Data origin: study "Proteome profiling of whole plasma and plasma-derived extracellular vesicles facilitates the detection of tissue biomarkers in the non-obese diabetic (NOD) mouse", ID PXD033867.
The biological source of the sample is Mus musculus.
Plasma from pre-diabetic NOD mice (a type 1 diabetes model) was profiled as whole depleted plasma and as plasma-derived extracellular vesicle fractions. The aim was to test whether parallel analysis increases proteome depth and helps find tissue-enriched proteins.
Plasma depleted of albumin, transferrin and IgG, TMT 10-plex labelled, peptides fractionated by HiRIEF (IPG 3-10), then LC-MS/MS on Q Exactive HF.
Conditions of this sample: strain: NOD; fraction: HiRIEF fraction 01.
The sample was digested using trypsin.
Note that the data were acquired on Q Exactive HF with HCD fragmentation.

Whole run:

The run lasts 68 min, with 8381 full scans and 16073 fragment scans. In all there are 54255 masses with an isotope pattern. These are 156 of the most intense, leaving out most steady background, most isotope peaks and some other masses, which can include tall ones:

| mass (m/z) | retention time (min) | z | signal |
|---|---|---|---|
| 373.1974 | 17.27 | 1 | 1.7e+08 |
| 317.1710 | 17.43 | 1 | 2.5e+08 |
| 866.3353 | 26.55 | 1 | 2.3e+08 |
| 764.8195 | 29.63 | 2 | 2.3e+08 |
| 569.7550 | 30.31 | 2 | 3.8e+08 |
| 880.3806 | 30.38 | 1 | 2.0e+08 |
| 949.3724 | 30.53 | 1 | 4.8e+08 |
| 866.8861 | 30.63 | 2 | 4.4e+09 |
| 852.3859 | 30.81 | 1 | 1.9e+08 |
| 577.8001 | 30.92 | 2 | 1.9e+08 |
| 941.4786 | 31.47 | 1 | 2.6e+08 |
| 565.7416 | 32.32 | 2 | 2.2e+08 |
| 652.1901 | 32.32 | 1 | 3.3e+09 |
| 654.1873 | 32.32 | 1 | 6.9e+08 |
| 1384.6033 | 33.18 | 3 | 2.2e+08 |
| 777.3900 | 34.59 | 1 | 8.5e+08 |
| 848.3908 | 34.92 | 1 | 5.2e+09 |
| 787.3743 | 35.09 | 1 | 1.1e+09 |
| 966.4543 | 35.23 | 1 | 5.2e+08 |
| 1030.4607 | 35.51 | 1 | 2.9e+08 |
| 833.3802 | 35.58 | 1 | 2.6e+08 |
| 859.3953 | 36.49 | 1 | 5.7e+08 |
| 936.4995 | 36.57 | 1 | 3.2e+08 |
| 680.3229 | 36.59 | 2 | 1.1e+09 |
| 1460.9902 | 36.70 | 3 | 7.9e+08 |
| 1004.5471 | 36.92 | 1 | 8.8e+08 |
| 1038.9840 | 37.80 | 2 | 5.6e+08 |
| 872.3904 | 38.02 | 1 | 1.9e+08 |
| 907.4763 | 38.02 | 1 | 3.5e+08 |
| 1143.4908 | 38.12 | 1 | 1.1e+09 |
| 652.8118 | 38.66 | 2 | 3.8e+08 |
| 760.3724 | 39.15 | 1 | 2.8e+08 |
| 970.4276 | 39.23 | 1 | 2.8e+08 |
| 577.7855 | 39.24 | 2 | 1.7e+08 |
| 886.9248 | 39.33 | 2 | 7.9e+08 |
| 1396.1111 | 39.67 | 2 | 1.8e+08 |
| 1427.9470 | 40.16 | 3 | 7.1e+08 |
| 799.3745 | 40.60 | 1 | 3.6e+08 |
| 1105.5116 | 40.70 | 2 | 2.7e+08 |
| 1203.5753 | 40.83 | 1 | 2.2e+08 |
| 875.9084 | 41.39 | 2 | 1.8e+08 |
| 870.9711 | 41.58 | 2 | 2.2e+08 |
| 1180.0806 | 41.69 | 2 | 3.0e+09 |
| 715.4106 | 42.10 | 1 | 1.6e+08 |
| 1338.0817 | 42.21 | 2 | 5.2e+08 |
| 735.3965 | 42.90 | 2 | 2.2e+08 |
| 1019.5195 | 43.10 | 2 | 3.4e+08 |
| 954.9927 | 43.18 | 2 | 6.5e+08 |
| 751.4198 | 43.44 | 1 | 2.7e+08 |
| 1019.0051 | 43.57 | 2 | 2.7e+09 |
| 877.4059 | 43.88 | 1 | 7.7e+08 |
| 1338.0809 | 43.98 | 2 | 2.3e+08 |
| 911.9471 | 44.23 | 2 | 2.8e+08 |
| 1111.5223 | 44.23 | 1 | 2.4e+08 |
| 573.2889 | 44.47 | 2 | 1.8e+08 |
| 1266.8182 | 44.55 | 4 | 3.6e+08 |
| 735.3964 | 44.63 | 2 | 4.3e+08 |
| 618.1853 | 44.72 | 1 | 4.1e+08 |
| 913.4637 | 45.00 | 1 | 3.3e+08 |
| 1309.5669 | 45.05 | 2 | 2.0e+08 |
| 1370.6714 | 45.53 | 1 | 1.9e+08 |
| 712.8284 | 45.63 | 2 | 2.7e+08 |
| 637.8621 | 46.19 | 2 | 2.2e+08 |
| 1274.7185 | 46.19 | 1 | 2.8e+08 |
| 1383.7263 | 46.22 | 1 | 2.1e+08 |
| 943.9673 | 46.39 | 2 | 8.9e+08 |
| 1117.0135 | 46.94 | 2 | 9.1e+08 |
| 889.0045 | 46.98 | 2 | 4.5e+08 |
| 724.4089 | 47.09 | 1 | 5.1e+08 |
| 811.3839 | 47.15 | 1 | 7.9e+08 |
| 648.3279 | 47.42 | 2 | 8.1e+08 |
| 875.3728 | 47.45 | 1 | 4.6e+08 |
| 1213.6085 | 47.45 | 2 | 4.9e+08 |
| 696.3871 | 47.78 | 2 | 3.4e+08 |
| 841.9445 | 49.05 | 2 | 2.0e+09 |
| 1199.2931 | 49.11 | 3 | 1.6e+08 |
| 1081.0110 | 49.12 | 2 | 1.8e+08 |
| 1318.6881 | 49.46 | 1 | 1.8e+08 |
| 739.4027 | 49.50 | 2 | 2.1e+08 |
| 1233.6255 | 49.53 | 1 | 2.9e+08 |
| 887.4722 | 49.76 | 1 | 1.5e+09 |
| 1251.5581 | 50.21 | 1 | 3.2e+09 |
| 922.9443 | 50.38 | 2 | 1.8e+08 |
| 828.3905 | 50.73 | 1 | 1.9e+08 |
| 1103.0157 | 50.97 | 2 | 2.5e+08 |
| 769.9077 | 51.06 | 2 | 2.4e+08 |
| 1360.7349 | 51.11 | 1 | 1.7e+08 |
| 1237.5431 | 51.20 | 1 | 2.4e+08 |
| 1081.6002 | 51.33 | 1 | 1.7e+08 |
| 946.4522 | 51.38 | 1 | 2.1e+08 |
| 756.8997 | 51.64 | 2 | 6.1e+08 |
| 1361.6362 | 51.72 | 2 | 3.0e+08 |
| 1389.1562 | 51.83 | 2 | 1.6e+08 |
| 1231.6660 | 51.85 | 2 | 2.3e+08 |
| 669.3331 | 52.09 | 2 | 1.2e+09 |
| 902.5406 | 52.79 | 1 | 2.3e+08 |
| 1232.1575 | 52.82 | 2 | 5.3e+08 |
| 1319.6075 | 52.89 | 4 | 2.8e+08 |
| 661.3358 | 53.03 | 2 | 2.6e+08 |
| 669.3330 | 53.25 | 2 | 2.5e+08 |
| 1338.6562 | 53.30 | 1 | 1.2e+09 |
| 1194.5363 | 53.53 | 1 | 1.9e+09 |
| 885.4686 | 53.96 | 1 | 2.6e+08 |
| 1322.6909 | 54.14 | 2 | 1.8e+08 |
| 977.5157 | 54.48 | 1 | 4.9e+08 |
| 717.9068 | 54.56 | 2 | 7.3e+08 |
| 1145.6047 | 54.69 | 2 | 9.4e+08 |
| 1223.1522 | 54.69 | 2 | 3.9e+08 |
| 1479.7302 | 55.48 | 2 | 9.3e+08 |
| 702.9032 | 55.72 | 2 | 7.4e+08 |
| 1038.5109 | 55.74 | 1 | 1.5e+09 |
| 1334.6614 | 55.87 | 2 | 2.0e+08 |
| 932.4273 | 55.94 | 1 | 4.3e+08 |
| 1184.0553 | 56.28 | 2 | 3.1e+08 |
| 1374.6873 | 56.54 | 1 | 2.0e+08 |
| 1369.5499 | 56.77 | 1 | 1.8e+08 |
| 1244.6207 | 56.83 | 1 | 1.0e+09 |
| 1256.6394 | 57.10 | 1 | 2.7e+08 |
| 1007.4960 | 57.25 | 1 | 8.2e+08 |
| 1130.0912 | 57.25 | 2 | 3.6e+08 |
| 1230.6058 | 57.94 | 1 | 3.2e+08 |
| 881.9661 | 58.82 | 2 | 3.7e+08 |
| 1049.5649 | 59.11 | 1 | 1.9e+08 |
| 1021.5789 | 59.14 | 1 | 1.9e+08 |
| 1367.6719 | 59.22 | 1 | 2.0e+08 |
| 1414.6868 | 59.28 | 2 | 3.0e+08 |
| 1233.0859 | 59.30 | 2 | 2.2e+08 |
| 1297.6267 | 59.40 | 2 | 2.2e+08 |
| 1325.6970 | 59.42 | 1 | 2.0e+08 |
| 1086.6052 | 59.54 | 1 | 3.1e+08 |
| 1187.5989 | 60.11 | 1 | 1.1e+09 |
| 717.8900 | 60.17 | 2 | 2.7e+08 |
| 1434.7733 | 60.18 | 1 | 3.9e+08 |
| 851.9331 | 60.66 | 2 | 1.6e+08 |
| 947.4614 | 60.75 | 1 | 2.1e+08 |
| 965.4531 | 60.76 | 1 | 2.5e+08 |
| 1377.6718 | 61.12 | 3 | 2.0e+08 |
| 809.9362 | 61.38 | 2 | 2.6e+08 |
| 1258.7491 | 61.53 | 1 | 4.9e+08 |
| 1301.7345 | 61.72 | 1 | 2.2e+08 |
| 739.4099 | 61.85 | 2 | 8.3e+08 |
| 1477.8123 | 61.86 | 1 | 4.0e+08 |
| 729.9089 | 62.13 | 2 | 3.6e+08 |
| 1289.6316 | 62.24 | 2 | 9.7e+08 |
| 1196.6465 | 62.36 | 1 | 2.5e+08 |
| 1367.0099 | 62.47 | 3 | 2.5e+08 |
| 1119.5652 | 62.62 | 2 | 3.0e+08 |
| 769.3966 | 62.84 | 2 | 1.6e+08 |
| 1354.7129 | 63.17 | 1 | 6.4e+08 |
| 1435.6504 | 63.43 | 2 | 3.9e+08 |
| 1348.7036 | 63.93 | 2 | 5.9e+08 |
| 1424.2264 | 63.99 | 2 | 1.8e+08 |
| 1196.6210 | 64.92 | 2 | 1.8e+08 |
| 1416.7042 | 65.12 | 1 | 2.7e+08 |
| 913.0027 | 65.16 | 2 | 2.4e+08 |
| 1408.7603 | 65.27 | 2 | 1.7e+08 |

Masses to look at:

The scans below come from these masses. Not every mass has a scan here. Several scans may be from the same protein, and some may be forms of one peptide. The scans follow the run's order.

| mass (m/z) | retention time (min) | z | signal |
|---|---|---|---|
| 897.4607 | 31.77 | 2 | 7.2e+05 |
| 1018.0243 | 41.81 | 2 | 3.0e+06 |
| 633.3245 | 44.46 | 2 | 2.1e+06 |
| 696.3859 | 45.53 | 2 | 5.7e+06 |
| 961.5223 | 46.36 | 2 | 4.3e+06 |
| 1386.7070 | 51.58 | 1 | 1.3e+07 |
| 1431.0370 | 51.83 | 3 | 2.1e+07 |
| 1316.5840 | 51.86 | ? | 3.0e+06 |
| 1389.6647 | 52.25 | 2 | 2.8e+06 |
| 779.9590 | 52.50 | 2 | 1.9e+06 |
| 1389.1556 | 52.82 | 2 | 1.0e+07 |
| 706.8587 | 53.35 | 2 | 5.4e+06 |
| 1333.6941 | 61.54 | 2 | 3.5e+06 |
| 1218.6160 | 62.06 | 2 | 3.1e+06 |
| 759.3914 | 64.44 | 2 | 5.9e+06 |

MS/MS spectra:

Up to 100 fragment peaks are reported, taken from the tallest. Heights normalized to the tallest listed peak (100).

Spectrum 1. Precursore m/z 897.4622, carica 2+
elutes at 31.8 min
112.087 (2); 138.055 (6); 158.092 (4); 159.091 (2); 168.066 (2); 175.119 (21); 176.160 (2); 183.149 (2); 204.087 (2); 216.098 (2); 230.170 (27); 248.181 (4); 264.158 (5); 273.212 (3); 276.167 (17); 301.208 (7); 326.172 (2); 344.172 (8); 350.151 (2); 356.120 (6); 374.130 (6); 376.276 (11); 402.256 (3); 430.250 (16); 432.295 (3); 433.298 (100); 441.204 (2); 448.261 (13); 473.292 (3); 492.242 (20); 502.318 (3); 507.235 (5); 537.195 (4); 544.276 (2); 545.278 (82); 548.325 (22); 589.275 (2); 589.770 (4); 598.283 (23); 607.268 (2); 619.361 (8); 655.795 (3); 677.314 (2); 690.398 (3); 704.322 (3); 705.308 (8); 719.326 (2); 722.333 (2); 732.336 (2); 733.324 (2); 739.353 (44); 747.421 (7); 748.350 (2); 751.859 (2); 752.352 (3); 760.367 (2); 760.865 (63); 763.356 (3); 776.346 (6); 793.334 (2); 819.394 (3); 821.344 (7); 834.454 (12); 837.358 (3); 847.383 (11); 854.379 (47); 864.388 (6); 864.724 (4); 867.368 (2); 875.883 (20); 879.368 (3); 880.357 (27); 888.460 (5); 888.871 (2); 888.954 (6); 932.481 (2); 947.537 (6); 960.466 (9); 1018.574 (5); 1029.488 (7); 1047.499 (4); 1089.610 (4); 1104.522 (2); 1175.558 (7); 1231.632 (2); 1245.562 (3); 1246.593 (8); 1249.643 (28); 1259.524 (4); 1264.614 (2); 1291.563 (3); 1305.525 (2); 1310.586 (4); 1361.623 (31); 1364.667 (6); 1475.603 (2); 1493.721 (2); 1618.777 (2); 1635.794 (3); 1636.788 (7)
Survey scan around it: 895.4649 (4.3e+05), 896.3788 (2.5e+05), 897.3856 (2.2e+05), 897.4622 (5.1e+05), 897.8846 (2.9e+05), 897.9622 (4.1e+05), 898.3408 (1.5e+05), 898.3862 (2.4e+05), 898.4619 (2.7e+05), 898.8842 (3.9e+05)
Top hit: (+229.16)-AEN(+0.98)C(+57.02)AALSGAAN(+0.98)GK(+229.16)
Confidence: 0.99
Competing matches: none found
From: Tetranectin (Clec3b, P43025)
Fragment matches:
y1	376.28
y2	433.30
y3	548.33
y4	619.36
y5	690.40
y6	747.42
y7	834.45
y8	947.54
y9	1018.57
y10	1089.61
y11	1249.64
y12	1364.67
y13	1493.72
b1	301.21
b2	430.25
b3	545.28
b4	705.31
b5	776.35
b6	847.38
b7	960.47
b8	1047.50
b9	1104.52
b10	1175.56
b11	1246.59
b12	1361.62
y11-18	1231.63
b8-18	1029.49
a1	273.21
a2	402.26
a4	677.31
a5	748.35
precursor-18^2+	888.46
precursor-17^2+	888.95
int. SGA	216.10
whole tag	230.17

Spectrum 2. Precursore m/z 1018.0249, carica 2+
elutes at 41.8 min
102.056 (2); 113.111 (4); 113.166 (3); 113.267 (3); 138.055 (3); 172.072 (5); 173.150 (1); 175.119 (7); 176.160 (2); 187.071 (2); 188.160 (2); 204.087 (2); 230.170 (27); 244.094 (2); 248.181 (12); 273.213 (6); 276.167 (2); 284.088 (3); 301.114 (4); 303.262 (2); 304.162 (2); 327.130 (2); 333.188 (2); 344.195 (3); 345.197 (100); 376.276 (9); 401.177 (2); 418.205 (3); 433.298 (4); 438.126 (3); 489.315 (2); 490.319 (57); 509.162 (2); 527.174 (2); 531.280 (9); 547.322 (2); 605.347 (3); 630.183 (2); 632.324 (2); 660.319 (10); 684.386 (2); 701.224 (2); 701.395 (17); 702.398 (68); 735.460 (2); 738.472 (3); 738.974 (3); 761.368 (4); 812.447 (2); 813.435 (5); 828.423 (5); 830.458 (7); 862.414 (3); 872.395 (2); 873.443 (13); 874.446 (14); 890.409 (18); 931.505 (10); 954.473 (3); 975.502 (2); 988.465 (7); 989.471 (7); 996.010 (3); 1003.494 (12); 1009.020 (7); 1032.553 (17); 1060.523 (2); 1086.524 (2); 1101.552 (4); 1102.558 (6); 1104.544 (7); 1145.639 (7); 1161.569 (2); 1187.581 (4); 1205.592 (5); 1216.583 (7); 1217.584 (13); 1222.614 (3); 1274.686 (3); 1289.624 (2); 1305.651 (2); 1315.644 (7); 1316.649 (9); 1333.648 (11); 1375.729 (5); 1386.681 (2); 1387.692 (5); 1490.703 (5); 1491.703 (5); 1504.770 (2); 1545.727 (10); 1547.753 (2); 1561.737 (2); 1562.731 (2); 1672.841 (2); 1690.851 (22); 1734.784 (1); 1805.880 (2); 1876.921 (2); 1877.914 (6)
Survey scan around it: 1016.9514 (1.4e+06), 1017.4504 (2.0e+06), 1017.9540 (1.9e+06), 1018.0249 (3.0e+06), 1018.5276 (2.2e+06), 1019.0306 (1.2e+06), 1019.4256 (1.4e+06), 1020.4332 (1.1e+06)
Top hit: (+229.16)-N(+0.98)WETEITTQPDGGK(+229.16)
Confidence: 0.99
Competing matches: none found
From: Tetranectin (Clec3b, P43025)
Fragment matches:
y1	376.28
y2	433.30
y3	490.32
y4	605.35
y5	702.40
y6	830.46
y7	931.51
y8	1032.55
y9	1145.64
y10	1274.69
y11	1375.73
y12	1504.77
y13	1690.85
b1	345.20
b2	531.28
b3	660.32
b4	761.37
b5	890.41
b6	1003.49
b7	1104.54
b8	1205.59
b9	1333.65
b11	1545.73
y5-18	684.39
y6-18	812.45
y6-17	813.44
y13-18	1672.84
b5-18	872.40
b7-18	1086.52
b8-18	1187.58
b9-18	1315.64
a3	632.32
a5	862.41
a6	975.50
a9	1305.65
precursor-18^2+	1009.02
int. PDGG	327.13
Imm-E	102.06
whole tag	230.17
b9-18 M+1	1316.65

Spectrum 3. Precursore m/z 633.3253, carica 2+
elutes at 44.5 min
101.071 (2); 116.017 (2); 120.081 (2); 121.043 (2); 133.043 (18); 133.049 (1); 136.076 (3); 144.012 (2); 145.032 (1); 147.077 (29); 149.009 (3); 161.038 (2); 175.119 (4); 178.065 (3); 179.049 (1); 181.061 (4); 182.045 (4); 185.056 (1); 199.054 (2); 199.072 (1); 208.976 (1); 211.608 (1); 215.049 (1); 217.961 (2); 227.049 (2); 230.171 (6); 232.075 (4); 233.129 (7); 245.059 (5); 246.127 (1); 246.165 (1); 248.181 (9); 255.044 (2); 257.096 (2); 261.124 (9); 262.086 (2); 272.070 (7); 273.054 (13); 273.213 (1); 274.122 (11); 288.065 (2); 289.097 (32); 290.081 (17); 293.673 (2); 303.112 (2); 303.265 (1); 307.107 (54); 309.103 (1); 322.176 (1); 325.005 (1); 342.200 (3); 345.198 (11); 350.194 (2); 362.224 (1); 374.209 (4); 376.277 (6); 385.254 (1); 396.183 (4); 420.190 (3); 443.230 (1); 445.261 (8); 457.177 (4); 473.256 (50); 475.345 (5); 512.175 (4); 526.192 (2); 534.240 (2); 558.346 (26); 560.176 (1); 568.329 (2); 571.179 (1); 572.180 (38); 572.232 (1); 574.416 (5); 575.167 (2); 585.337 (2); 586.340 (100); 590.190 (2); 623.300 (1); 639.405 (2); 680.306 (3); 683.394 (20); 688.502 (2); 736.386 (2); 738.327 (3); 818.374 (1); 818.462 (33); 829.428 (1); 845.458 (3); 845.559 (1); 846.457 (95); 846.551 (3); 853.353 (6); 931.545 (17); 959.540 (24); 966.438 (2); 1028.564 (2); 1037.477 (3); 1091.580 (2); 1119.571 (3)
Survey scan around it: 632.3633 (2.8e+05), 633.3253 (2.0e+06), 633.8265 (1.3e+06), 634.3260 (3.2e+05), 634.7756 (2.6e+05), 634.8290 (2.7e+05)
Top hit: (+229.16)-DQLPYIC(+57.02)Q
Confidence: 0.99
Competing matches: none found
From: Tetranectin (Clec3b, P43025)
Fragment matches:
y1	147.08
y2	307.11
y3	420.19
y5	680.31
b1	345.20
b2	473.26
b3	586.34
b4	683.39
b5	846.46
b6	959.54
b7	1119.57
y2-18	289.10
y2-17	290.08
b3-18	568.33
b5-17	829.43
a2	445.26
a3	558.35
a5	818.46
a6	931.55
a7	1091.58
int. PY-28	233.13
int. IC(+57.02)-28	246.13
int. PY	261.12
int. IC(+57.02)	274.12
int. LPY	374.21
int. PYIC(+57.02)	534.24
Imm-Q	101.07
Imm-C(cam)	133.04
Imm-Y	136.08
whole tag	230.17

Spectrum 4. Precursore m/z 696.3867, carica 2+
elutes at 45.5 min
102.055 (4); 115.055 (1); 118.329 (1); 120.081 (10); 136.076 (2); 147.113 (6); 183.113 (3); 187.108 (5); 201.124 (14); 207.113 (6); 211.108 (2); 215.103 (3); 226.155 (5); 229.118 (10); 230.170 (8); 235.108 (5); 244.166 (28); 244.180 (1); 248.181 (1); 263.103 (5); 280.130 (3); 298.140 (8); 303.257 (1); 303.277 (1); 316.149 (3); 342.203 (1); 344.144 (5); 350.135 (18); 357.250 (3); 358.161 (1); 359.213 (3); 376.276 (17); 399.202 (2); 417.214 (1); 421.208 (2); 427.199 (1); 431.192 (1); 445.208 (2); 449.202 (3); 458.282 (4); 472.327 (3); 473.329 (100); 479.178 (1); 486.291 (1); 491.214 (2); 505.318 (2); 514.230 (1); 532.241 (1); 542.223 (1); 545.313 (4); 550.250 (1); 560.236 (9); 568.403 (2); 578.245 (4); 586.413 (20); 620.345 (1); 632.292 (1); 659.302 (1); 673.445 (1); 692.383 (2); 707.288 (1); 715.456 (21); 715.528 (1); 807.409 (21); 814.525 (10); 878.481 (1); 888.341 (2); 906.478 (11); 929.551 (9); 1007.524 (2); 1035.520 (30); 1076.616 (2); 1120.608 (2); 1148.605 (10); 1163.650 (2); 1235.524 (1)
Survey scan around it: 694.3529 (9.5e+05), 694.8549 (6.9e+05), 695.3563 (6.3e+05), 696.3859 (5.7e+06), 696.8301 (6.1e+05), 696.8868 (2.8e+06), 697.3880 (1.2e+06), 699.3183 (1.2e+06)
Top hit: EVSFDVELPK(+229.16)
Confidence: 0.99
Competing matches: none found
From: Inter-alpha-trypsin inhibitor heavy chain H3 (Itih3, Q61704)
Fragment matches:
y1	376.28
y2	473.33
y3	586.41
y4	715.46
y5	814.53
y6	929.55
y7	1076.62
y8	1163.65
b2	229.12
b3	316.15
b5	578.25
y3-18	568.40
b2-18	211.11
b3-18	298.14
b4-18	445.21
b5-18	560.24
b6-18	659.30
a1	102.06
a2	201.12
a5	550.25
int. VS	187.11
int. SF-28	207.11
int. DV	215.10
int. SF	235.11
int. FD	263.10
int. VEL	342.20
int. DVE	344.14
int. SFD	350.14
int. VSFD	449.20
int. FDVE	491.21
Imm-F	120.08
whole tag	230.17

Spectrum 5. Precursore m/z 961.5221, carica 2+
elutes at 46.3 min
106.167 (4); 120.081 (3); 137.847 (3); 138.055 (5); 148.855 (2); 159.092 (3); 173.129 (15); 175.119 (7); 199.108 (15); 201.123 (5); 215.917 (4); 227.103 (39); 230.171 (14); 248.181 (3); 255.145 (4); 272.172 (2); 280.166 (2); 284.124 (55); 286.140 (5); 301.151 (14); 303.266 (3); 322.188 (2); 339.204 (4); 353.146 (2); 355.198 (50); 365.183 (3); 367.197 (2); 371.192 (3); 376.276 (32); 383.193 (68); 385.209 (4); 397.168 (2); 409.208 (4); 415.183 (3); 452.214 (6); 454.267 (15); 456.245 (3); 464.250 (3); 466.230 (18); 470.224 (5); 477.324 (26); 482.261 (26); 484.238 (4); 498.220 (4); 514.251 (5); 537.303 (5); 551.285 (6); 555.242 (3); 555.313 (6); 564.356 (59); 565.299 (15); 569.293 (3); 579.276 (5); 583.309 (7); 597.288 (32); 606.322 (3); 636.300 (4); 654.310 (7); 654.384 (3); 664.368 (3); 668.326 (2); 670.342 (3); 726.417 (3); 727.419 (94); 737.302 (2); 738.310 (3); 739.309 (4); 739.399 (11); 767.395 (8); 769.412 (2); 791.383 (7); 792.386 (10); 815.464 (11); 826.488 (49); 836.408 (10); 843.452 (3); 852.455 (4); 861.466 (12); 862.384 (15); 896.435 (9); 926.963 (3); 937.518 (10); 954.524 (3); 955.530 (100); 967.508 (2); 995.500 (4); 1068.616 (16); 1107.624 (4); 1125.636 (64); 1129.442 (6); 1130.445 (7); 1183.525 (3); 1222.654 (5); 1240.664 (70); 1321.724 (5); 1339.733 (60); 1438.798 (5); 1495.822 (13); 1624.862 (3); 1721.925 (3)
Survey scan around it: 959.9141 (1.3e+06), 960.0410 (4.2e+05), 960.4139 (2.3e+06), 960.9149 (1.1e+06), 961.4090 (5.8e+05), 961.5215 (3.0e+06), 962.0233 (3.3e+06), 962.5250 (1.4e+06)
Top hit: SLPEGVVDGIEVYSTK(+229.16)
Confidence: 0.99
Competing matches: none found
From: Inter-alpha-trypsin inhibitor heavy chain H3 (Itih3, Q61704)
Fragment matches:
y1	376.28
y2	477.32
y3	564.36
y4	727.42
y5	826.49
y6	955.53
y7	1068.62
y8	1125.64
y9	1240.66
y10	1339.73
y11	1438.80
y12	1495.82
y13	1624.86
y14	1721.93
y14^2+	861.47
b2	201.12
b5	484.24
b6	583.31
b10	967.51
y6-18	937.52
y8-18	1107.62
y9-18	1222.65
y10-18	1321.72
y14-18^2+	852.46
b3-18	280.17
b4-18	409.21
b5-18	466.23
b6-18	565.30
b7-18	664.37
b9-18	836.41
a2	173.13
a5	456.25
a6	555.31
int. PE-28	199.11
int. PE	227.10
int. PEG	284.12
int. EGV	286.14
int. GVVD	371.19
int. PEGV	383.19
int. EGVV	385.21
int. DGIE	415.18
int. PEGVV	482.26
int. PEGVVD	597.29
whole tag	230.17

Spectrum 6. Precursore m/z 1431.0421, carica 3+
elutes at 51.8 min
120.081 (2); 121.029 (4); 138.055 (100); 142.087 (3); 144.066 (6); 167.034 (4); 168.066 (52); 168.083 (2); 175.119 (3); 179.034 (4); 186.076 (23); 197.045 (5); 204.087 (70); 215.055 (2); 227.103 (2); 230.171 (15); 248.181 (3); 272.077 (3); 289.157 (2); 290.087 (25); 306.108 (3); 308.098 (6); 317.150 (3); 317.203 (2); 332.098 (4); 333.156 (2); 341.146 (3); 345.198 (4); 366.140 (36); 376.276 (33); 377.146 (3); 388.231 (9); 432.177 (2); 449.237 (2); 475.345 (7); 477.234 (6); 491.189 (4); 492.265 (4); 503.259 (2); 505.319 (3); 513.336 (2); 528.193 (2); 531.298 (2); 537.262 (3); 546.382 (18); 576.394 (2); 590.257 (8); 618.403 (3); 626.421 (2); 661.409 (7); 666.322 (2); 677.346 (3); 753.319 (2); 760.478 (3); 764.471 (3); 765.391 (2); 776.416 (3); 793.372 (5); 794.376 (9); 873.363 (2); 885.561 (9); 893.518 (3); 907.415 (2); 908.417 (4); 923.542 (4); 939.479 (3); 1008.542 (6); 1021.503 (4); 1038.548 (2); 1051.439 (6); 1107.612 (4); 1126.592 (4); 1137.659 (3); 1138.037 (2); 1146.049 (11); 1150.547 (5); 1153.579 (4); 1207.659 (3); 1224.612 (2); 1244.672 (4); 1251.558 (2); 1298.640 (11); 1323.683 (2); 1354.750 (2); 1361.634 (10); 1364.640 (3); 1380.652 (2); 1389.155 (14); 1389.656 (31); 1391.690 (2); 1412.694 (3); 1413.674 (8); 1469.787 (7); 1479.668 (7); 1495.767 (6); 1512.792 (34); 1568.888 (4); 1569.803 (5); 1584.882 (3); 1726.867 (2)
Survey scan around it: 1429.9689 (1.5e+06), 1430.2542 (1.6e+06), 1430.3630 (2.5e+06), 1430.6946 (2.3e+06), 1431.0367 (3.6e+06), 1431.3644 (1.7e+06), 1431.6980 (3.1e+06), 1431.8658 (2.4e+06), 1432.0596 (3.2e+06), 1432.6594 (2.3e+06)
Top hit: (+229.16)-VSFK(+229.16)PSLDQQRSC(+57.02)PTC(+57.02)TDSLLNGDFTIVYDVNR
Confidence: 0.90
Competing matches: none found
From: Inter-alpha-trypsin inhibitor heavy chain H3 (Itih3, Q61704)
Fragment matches:
y1	175.12
y3	388.23
y4	503.26
y5	666.32
y6	765.39
y9	1126.59
y11	1298.64
y12	1412.69
y20^2+	1150.55
Imm-F	120.08
whole tag	230.17

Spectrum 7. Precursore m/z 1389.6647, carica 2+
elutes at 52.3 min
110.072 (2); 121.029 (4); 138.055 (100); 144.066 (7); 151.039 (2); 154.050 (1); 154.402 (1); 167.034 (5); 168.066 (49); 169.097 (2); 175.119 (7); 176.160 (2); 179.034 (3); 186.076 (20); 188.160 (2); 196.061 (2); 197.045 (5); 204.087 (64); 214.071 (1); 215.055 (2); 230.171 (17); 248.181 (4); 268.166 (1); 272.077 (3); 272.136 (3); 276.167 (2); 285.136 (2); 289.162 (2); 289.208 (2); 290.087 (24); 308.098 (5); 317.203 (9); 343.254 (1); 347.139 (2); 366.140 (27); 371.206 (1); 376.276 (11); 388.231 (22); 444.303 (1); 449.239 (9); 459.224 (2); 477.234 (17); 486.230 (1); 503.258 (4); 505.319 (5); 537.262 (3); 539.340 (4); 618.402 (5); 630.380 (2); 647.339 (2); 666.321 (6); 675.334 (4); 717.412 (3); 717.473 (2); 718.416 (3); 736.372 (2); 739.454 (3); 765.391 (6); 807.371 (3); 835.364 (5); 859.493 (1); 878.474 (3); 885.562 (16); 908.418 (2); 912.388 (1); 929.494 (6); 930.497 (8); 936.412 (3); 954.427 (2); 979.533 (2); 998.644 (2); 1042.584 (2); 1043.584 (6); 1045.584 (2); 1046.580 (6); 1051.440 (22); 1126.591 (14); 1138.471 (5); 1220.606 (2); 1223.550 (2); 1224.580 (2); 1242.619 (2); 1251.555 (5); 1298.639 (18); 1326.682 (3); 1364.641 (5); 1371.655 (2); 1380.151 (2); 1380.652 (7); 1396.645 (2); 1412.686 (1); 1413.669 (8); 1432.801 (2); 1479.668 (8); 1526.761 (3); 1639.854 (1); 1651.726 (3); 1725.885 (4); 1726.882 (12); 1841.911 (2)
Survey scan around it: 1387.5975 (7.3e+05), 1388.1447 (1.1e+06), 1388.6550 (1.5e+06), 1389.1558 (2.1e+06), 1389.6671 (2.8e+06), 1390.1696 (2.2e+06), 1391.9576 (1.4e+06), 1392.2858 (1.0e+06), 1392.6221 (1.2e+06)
Top hit: (+229.16)-SC(+57.02)PTC(+57.02)TDSLLN(+0.98)GDFTIVYDVNR with an M+1 precursor
Confidence: 0.90
Competing matches: none found
From: Inter-alpha-trypsin inhibitor heavy chain H3 (Itih3, Q61704)
Fragment matches:
y1	175.12
y2	289.16
y3	388.23
y4	503.26
y5	666.32
y6	765.39
y7	878.47
y9	1126.59
y11	1298.64
y12	1413.67
y13	1526.76
y15	1726.88
b1	317.20
b2	477.23
b4	675.33
b5	835.36
b6	936.41
b7	1051.44
b8	1138.47
b9	1251.56
b10	1364.64
b11	1479.67
b13	1651.73
y2-17	272.14
y3-17	371.21
y4-17	486.23
y12-17	1396.65
b2-18	459.22
a1	289.21
a2	449.24
a4	647.34
a5	807.37
a6	908.42
precursor-18^2+	1380.15
precursor-17^2+	1380.65
whole tag	230.17

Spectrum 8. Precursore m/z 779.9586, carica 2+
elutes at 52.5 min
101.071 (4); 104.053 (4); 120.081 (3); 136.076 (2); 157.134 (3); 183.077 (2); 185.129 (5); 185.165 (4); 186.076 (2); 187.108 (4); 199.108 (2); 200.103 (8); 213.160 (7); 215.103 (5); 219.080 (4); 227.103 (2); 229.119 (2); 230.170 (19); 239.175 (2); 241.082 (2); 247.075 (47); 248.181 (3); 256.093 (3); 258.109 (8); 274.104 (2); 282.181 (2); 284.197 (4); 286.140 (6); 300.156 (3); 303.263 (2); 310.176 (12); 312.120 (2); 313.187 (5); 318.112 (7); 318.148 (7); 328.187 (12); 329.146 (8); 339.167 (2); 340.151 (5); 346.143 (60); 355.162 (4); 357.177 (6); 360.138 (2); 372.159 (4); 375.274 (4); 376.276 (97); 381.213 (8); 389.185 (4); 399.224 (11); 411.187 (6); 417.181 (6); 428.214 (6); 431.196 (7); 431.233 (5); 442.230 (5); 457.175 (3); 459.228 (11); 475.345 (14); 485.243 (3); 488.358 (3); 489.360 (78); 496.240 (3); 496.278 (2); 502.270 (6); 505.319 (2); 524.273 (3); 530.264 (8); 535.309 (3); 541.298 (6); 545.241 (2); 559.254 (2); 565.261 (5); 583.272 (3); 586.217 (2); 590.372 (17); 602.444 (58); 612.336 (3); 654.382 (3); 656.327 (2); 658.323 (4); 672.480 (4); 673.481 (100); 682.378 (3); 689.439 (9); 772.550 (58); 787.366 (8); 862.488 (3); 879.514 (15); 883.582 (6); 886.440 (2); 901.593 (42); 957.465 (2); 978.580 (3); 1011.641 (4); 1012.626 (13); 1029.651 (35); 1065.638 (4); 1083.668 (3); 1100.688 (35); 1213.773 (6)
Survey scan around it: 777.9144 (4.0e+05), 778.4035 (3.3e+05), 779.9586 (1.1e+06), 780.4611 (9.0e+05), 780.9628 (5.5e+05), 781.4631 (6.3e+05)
Top hit: MDVLAQEVALLK(+229.16)
Confidence: 0.99
Competing matches: none found
From: Tetranectin (Clec3b, P43025)
Fragment matches:
y1	376.28
y2	489.36
y3	602.44
y4	673.48
y5	772.55
y6	901.59
y7	1029.65
y8	1100.69
y9	1213.77
b2	247.08
b3	346.14
b4	459.23
b5	530.26
b6	658.32
b7	787.37
b8	886.44
b9	957.47
y6-18	883.58
y7-18	1011.64
y7-17	1012.63
y8-17	1083.67
a2	219.08
a3	318.15
a4	431.23
a5	502.27
int. LA-28	157.13
int. LA	185.13
int. VL-28	185.17
int. DV-28	187.11
int. AQ	200.10
int. VL	213.16
int. DV	215.10
int. EV	229.12
int. QE	258.11
int. VLA	284.20
int. EVA	300.16
int. LAQ	313.19
int. DVL	328.19
int. AQE	329.15
int. QEV-18	339.17
int. QEV	357.18
int. DVLA	399.22
int. AQEV	428.21
int. LAQE	442.23
Imm-Q	101.07
Imm-M	104.05
whole tag	230.17

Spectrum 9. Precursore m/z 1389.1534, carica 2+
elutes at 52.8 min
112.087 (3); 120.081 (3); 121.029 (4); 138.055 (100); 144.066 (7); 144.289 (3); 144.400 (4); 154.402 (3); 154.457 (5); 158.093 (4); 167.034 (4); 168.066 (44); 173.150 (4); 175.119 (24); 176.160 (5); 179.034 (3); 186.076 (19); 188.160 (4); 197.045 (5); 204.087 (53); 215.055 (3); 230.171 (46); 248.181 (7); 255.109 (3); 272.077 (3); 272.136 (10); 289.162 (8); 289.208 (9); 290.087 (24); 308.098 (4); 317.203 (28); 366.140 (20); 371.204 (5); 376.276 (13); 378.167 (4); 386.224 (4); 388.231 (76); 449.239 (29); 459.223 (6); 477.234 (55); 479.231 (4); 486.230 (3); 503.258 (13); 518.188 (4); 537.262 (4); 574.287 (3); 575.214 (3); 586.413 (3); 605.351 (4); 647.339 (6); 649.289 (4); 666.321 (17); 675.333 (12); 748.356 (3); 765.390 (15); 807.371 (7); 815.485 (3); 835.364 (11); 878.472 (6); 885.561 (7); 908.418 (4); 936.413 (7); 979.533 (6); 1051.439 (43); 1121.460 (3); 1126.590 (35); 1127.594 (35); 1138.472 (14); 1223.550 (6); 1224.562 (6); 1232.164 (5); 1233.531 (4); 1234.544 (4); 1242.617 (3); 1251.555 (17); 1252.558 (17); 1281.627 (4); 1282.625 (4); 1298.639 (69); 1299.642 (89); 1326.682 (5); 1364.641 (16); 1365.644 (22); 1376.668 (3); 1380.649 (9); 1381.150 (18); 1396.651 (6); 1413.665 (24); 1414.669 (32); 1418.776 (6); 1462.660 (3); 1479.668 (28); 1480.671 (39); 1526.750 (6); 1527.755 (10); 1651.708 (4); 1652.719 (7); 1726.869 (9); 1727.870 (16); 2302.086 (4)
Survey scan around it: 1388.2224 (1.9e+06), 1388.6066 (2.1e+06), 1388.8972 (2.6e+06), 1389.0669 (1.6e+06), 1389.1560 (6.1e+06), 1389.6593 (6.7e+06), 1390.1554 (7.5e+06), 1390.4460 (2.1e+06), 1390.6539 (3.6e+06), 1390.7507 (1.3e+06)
Relative to scan 6, the neutral mass is about 1513.81 Da lighter. Recurring here: scan 6's y1, y3, y4, y5, y6, y9 and y11.
Top hit: (+229.16)-SC(+57.02)PTC(+57.02)TDSLLN(+0.98)GDFTIVYDVNR
Confidence: 0.99
Competing matches: none found
From: Inter-alpha-trypsin inhibitor heavy chain H3 (Itih3, Q61704)
Fragment matches:
y1	175.12
y2	289.16
y3	388.23
y4	503.26
y5	666.32
y6	765.39
y7	878.47
y9	1126.59
y11	1298.64
y12	1413.67
y13	1526.75
y15	1726.87
b1	317.20
b2	477.23
b3	574.29
b4	675.33
b5	835.36
b6	936.41
b7	1051.44
b8	1138.47
b9	1251.56
b10	1364.64
b11	1479.67
b13	1651.71
y1-17	158.09
y2-17	272.14
y3-17	371.20
y4-17	486.23
y5-17	649.29
y12-17	1396.65
b2-18	459.22
a1	289.21
a2	449.24
a4	647.34
a5	807.37
a6	908.42
precursor-17^2+	1380.65
int. VYD	378.17
int. PTC(+57.02)TD	575.21
Imm-R-17	112.09
Imm-F	120.08
whole tag	230.17
y9 M+1	1127.59
b9 M+1	1252.56
y11 M+1	1299.64
b10 M+1	1365.64
precursor-17^2+ M+1	1381.15
y12 M+1	1414.67
b11 M+1	1480.67
y13 M+1	1527.76
y15 M+1	1727.87

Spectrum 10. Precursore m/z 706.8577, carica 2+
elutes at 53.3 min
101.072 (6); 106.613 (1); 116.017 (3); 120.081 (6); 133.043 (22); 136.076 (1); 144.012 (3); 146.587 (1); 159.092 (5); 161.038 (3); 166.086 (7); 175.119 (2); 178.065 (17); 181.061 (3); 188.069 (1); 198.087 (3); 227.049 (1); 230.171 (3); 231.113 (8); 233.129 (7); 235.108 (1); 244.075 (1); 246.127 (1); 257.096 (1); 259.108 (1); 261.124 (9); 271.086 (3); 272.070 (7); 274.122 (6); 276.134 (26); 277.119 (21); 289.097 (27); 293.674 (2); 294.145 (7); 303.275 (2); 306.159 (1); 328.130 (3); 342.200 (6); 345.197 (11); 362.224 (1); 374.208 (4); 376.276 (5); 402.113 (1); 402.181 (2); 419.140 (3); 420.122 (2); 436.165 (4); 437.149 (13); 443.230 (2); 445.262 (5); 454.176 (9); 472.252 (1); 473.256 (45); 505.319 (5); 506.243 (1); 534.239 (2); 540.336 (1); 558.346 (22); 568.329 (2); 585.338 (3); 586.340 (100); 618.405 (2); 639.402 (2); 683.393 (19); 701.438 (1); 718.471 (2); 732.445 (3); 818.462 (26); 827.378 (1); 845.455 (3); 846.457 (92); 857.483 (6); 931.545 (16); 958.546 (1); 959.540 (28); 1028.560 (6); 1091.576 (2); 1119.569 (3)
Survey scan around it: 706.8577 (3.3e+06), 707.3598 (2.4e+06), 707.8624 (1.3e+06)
Against scan 3, this peptide measures about 147.06 Da heavier. Recurring here: scan 3's b1, b2, b3, b4, b5, b6 and b7. Moved by the same mass: that scan's y1 to 294.15 (y2 here), y2 to 454.18 (y3 here), y5 to 827.38 (y6 here).
Top hit: (+229.16)-DQLPYIC(+57.02)QF
Confidence: 0.99
Competing matches: none found
From: Tetranectin (Clec3b, P43025)
Fragment matches:
y1	166.09
y2	294.15
y3	454.18
y6	827.38
b1	345.20
b2	473.26
b3	586.34
b4	683.39
b5	846.46
b6	959.54
b7	1119.57
y2-18	276.13
y2-17	277.12
y3-18	436.17
y3-17	437.15
b3-18	568.33
a2	445.26
a3	558.35
a5	818.46
a6	931.55
a7	1091.58
int. PY-28	233.13
int. IC(+57.02)-28	246.13
int. PY	261.12
int. IC(+57.02)	274.12
int. C(+57.02)Q	289.10
int. LPY	374.21
int. IC(+57.02)Q	402.18
int. PYIC(+57.02)	534.24
Imm-Q	101.07
Imm-F	120.08
Imm-C(cam)	133.04
Imm-Y	136.08
whole tag	230.17

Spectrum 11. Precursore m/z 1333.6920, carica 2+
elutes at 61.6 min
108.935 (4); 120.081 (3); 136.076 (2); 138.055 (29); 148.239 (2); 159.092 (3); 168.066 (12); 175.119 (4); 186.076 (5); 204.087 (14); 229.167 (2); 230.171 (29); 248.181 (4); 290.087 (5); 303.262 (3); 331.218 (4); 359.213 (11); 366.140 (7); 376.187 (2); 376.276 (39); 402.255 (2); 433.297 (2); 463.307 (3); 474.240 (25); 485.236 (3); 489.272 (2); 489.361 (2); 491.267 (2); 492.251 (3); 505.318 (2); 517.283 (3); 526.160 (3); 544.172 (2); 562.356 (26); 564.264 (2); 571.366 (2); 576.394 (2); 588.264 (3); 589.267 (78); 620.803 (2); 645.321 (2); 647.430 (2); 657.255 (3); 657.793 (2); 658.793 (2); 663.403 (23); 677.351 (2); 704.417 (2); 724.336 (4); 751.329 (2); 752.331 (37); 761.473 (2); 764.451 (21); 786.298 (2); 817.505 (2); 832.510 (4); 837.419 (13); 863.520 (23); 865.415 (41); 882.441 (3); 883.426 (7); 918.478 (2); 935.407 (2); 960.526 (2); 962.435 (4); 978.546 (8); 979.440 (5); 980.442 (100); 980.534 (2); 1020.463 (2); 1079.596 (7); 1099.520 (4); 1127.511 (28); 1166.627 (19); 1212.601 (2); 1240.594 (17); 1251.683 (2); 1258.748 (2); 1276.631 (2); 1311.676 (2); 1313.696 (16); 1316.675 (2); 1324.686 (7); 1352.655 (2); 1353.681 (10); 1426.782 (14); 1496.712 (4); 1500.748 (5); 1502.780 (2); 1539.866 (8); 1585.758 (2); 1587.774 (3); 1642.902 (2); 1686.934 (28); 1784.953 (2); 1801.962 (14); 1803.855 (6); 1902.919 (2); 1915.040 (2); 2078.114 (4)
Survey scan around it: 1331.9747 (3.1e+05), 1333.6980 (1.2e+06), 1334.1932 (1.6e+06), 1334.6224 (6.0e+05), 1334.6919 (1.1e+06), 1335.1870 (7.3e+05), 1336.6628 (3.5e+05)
Top hit: (+229.16)-EDDYLN(+0.98)FILFSTDVTTWK(+229.16)
Confidence: 0.99
Competing matches: none found
From: Inter-alpha-trypsin inhibitor heavy chain H3 (Itih3, Q61704)
Fragment matches:
y1	376.28
y2	562.36
y3	663.40
y4	764.45
y5	863.52
y6	978.55
y7	1079.60
y8	1166.63
y9	1313.70
y10	1426.78
y11	1539.87
y12	1686.93
y13	1801.96
y14	1915.04
y15	2078.11
b1	359.21
b2	474.24
b3	589.27
b4	752.33
b5	865.42
b6	980.44
b7	1127.51
b8	1240.59
b9	1353.68
b10	1500.75
b11	1587.77
b13	1803.86
b14	1902.92
b6-18	962.44
a1	331.22
a4	724.34
a5	837.42
a7	1099.52
a8	1212.60
precursor-18^2+	1324.69
int. LN(+0.98)F	376.19
int. LN(+0.98)FI	489.27
Imm-F	120.08
Imm-Y	136.08
Imm-W	159.09
whole tag	230.17

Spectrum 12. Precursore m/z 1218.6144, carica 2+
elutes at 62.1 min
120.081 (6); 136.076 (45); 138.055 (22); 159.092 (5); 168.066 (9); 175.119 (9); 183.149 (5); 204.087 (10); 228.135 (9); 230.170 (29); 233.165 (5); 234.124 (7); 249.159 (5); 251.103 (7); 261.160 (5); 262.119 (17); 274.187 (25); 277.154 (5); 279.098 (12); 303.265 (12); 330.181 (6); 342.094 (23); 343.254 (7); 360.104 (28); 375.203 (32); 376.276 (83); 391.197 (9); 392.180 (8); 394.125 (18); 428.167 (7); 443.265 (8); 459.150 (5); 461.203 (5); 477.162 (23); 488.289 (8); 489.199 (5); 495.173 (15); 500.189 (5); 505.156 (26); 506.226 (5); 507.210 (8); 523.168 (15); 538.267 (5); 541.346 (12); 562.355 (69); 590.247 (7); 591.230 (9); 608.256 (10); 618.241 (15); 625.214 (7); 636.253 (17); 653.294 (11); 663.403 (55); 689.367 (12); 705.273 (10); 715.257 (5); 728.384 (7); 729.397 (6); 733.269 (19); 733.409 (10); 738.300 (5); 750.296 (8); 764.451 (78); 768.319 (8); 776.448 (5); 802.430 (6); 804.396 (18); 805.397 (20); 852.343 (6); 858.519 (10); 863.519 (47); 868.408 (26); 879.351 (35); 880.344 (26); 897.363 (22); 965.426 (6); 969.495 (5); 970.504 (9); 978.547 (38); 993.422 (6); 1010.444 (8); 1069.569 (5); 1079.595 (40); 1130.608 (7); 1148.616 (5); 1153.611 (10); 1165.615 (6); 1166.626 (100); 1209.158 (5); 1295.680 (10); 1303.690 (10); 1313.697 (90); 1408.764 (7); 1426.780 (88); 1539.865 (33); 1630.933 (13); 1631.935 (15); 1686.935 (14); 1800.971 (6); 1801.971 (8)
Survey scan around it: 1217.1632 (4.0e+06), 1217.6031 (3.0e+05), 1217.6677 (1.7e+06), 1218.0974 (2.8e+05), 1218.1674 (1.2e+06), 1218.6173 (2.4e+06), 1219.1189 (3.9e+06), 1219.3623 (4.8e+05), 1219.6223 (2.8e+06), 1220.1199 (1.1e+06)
Compared with scan 11, this peptide measures about 230.16 Da lighter. Shared peaks include that scan's y5, y6, y7, y8, y9, y10, y11 and y12. Shifted by that mass: scan 11's b6 to 750.30, b7 to 897.36, b8 to 1010.44.
Top hit: EDDYLNFILFSTDVTTWK(+229.16)
Confidence: 0.99
Competing matches: none found
From: Inter-alpha-trypsin inhibitor heavy chain H3 (Itih3, Q61704)
Fragment matches:
y1	376.28
y2	562.36
y3	663.40
y4	764.45
y5	863.52
y6	978.55
y7	1079.60
y8	1166.63
y9	1313.70
y10	1426.78
y11	1539.87
y12	1686.94
y13	1800.97
b3	360.10
b4	523.17
b5	636.25
b6	750.30
b7	897.36
b8	1010.44
y8-18	1148.62
y9-18	1295.68
y10-18	1408.76
b3-18	342.09
b4-18	505.16
b5-18	618.24
b6-17	733.27
b7-18	879.35
b7-17	880.34
b8-17	993.42
a4	495.17
a5	608.26
int. LN	228.14
int. FI-28	233.17
int. NF-28	234.12
int. YL-28	249.16
int. DY-28	251.10
int. FI	261.16
int. NF	262.12
int. YL	277.15
int. DY	279.10
int. LNF	375.20
int. YLN	391.20
int. DYL	392.18
int. DDY	394.13
int. LNFI	488.29
int. DYLN	506.23
int. DDYL	507.21
int. YLNF	538.27
Imm-F	120.08
Imm-Y	136.08
Imm-W	159.09
whole tag	230.17
y13 M+1	1801.97

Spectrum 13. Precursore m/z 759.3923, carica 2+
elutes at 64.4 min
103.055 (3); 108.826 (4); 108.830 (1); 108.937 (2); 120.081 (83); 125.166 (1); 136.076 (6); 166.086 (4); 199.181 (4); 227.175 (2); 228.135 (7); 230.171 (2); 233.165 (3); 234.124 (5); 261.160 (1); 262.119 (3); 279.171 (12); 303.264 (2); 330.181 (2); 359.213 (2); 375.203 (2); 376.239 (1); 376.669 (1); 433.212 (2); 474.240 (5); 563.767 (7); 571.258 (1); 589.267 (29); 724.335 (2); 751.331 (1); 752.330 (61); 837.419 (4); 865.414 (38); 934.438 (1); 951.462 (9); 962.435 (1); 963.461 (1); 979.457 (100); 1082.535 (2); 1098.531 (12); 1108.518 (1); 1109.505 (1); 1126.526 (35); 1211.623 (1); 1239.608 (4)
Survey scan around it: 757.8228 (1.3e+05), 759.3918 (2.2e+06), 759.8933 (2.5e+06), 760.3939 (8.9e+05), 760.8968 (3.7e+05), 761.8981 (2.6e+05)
Relative to scan 11, the neutral mass is about 1148.60 Da lighter. Recurring here: scan 11's b1, b2, b3, b4 and b5.
Top hit: (+229.16)-EDDYLNFILF
Confidence: 0.99
Competing matches: none found
From: Inter-alpha-trypsin inhibitor heavy chain H3 (Itih3, Q61704)
Fragment matches:
y1	166.09
y2	279.17
b1	359.21
b2	474.24
b3	589.27
b4	752.33
b5	865.41
b6	979.46
b7	1126.53
b8	1239.61
y2-18	261.16
b3-18	571.26
b6-17	962.44
b7-18	1108.52
b7-17	1109.51
a4	724.34
a5	837.42
a6	951.46
a7	1098.53
a8	1211.62
int. IL-28	199.18
int. IL	227.18
int. LN	228.14
int. NF-28	234.12
int. NF	262.12
int. LNF	375.20
Imm-F	120.08
Imm-Y	136.08
whole tag	230.17

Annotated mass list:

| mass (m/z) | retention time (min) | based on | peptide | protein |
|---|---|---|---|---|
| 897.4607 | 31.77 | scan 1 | (+229.16)-AEN(+0.98)C(+57.02)AALSGAAN(+0.98)GK(+229.16) | Clec3b |
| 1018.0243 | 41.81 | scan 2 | (+229.16)-N(+0.98)WETEITTQPDGGK(+229.16) | Clec3b |
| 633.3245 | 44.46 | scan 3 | (+229.16)-DQLPYIC(+57.02)Q | Clec3b |
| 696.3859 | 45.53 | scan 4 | EVSFDVELPK(+229.16) | Itih3 |
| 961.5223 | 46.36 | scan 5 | SLPEGVVDGIEVYSTK(+229.16) | Itih3 |
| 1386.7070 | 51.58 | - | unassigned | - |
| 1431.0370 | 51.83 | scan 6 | (+229.16)-VSFK(+229.16)PSLDQQRSC(+57.02)PTC(+57.02)TDSLLNGDFTIVYDVNR | Itih3 |
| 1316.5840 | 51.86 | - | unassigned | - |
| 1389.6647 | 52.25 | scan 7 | (+229.16)-SC(+57.02)PTC(+57.02)TDSLLN(+0.98)GDFTIVYDVNR with an M+1 precursor | Itih3 |
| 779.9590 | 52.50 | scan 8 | MDVLAQEVALLK(+229.16) | Clec3b |
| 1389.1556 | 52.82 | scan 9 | (+229.16)-SC(+57.02)PTC(+57.02)TDSLLN(+0.98)GDFTIVYDVNR | Itih3 |
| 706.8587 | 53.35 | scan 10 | (+229.16)-DQLPYIC(+57.02)QF | Clec3b |
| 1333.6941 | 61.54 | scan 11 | (+229.16)-EDDYLN(+0.98)FILFSTDVTTWK(+229.16) | Itih3 |
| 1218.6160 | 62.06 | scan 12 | EDDYLNFILFSTDVTTWK(+229.16) | Itih3 |
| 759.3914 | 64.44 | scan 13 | (+229.16)-EDDYLNFILF | Itih3 |

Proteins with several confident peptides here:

- Scans 1, 2, 3, 8 and 10: 5 peptides of Tetranectin (Clec3b, P43025). These scans cover residues 51-62, 156-183 and 191-199 of its 202 residues.
- Scans 4, 5, 6, 7, 9, 11, 12 and 13: 6 peptides of Inter-alpha-trypsin inhibitor heavy chain H3 (Itih3, Q61704). These scans cover residues 34-49, 76-85, 224-256 and 316-333 of its 889 residues.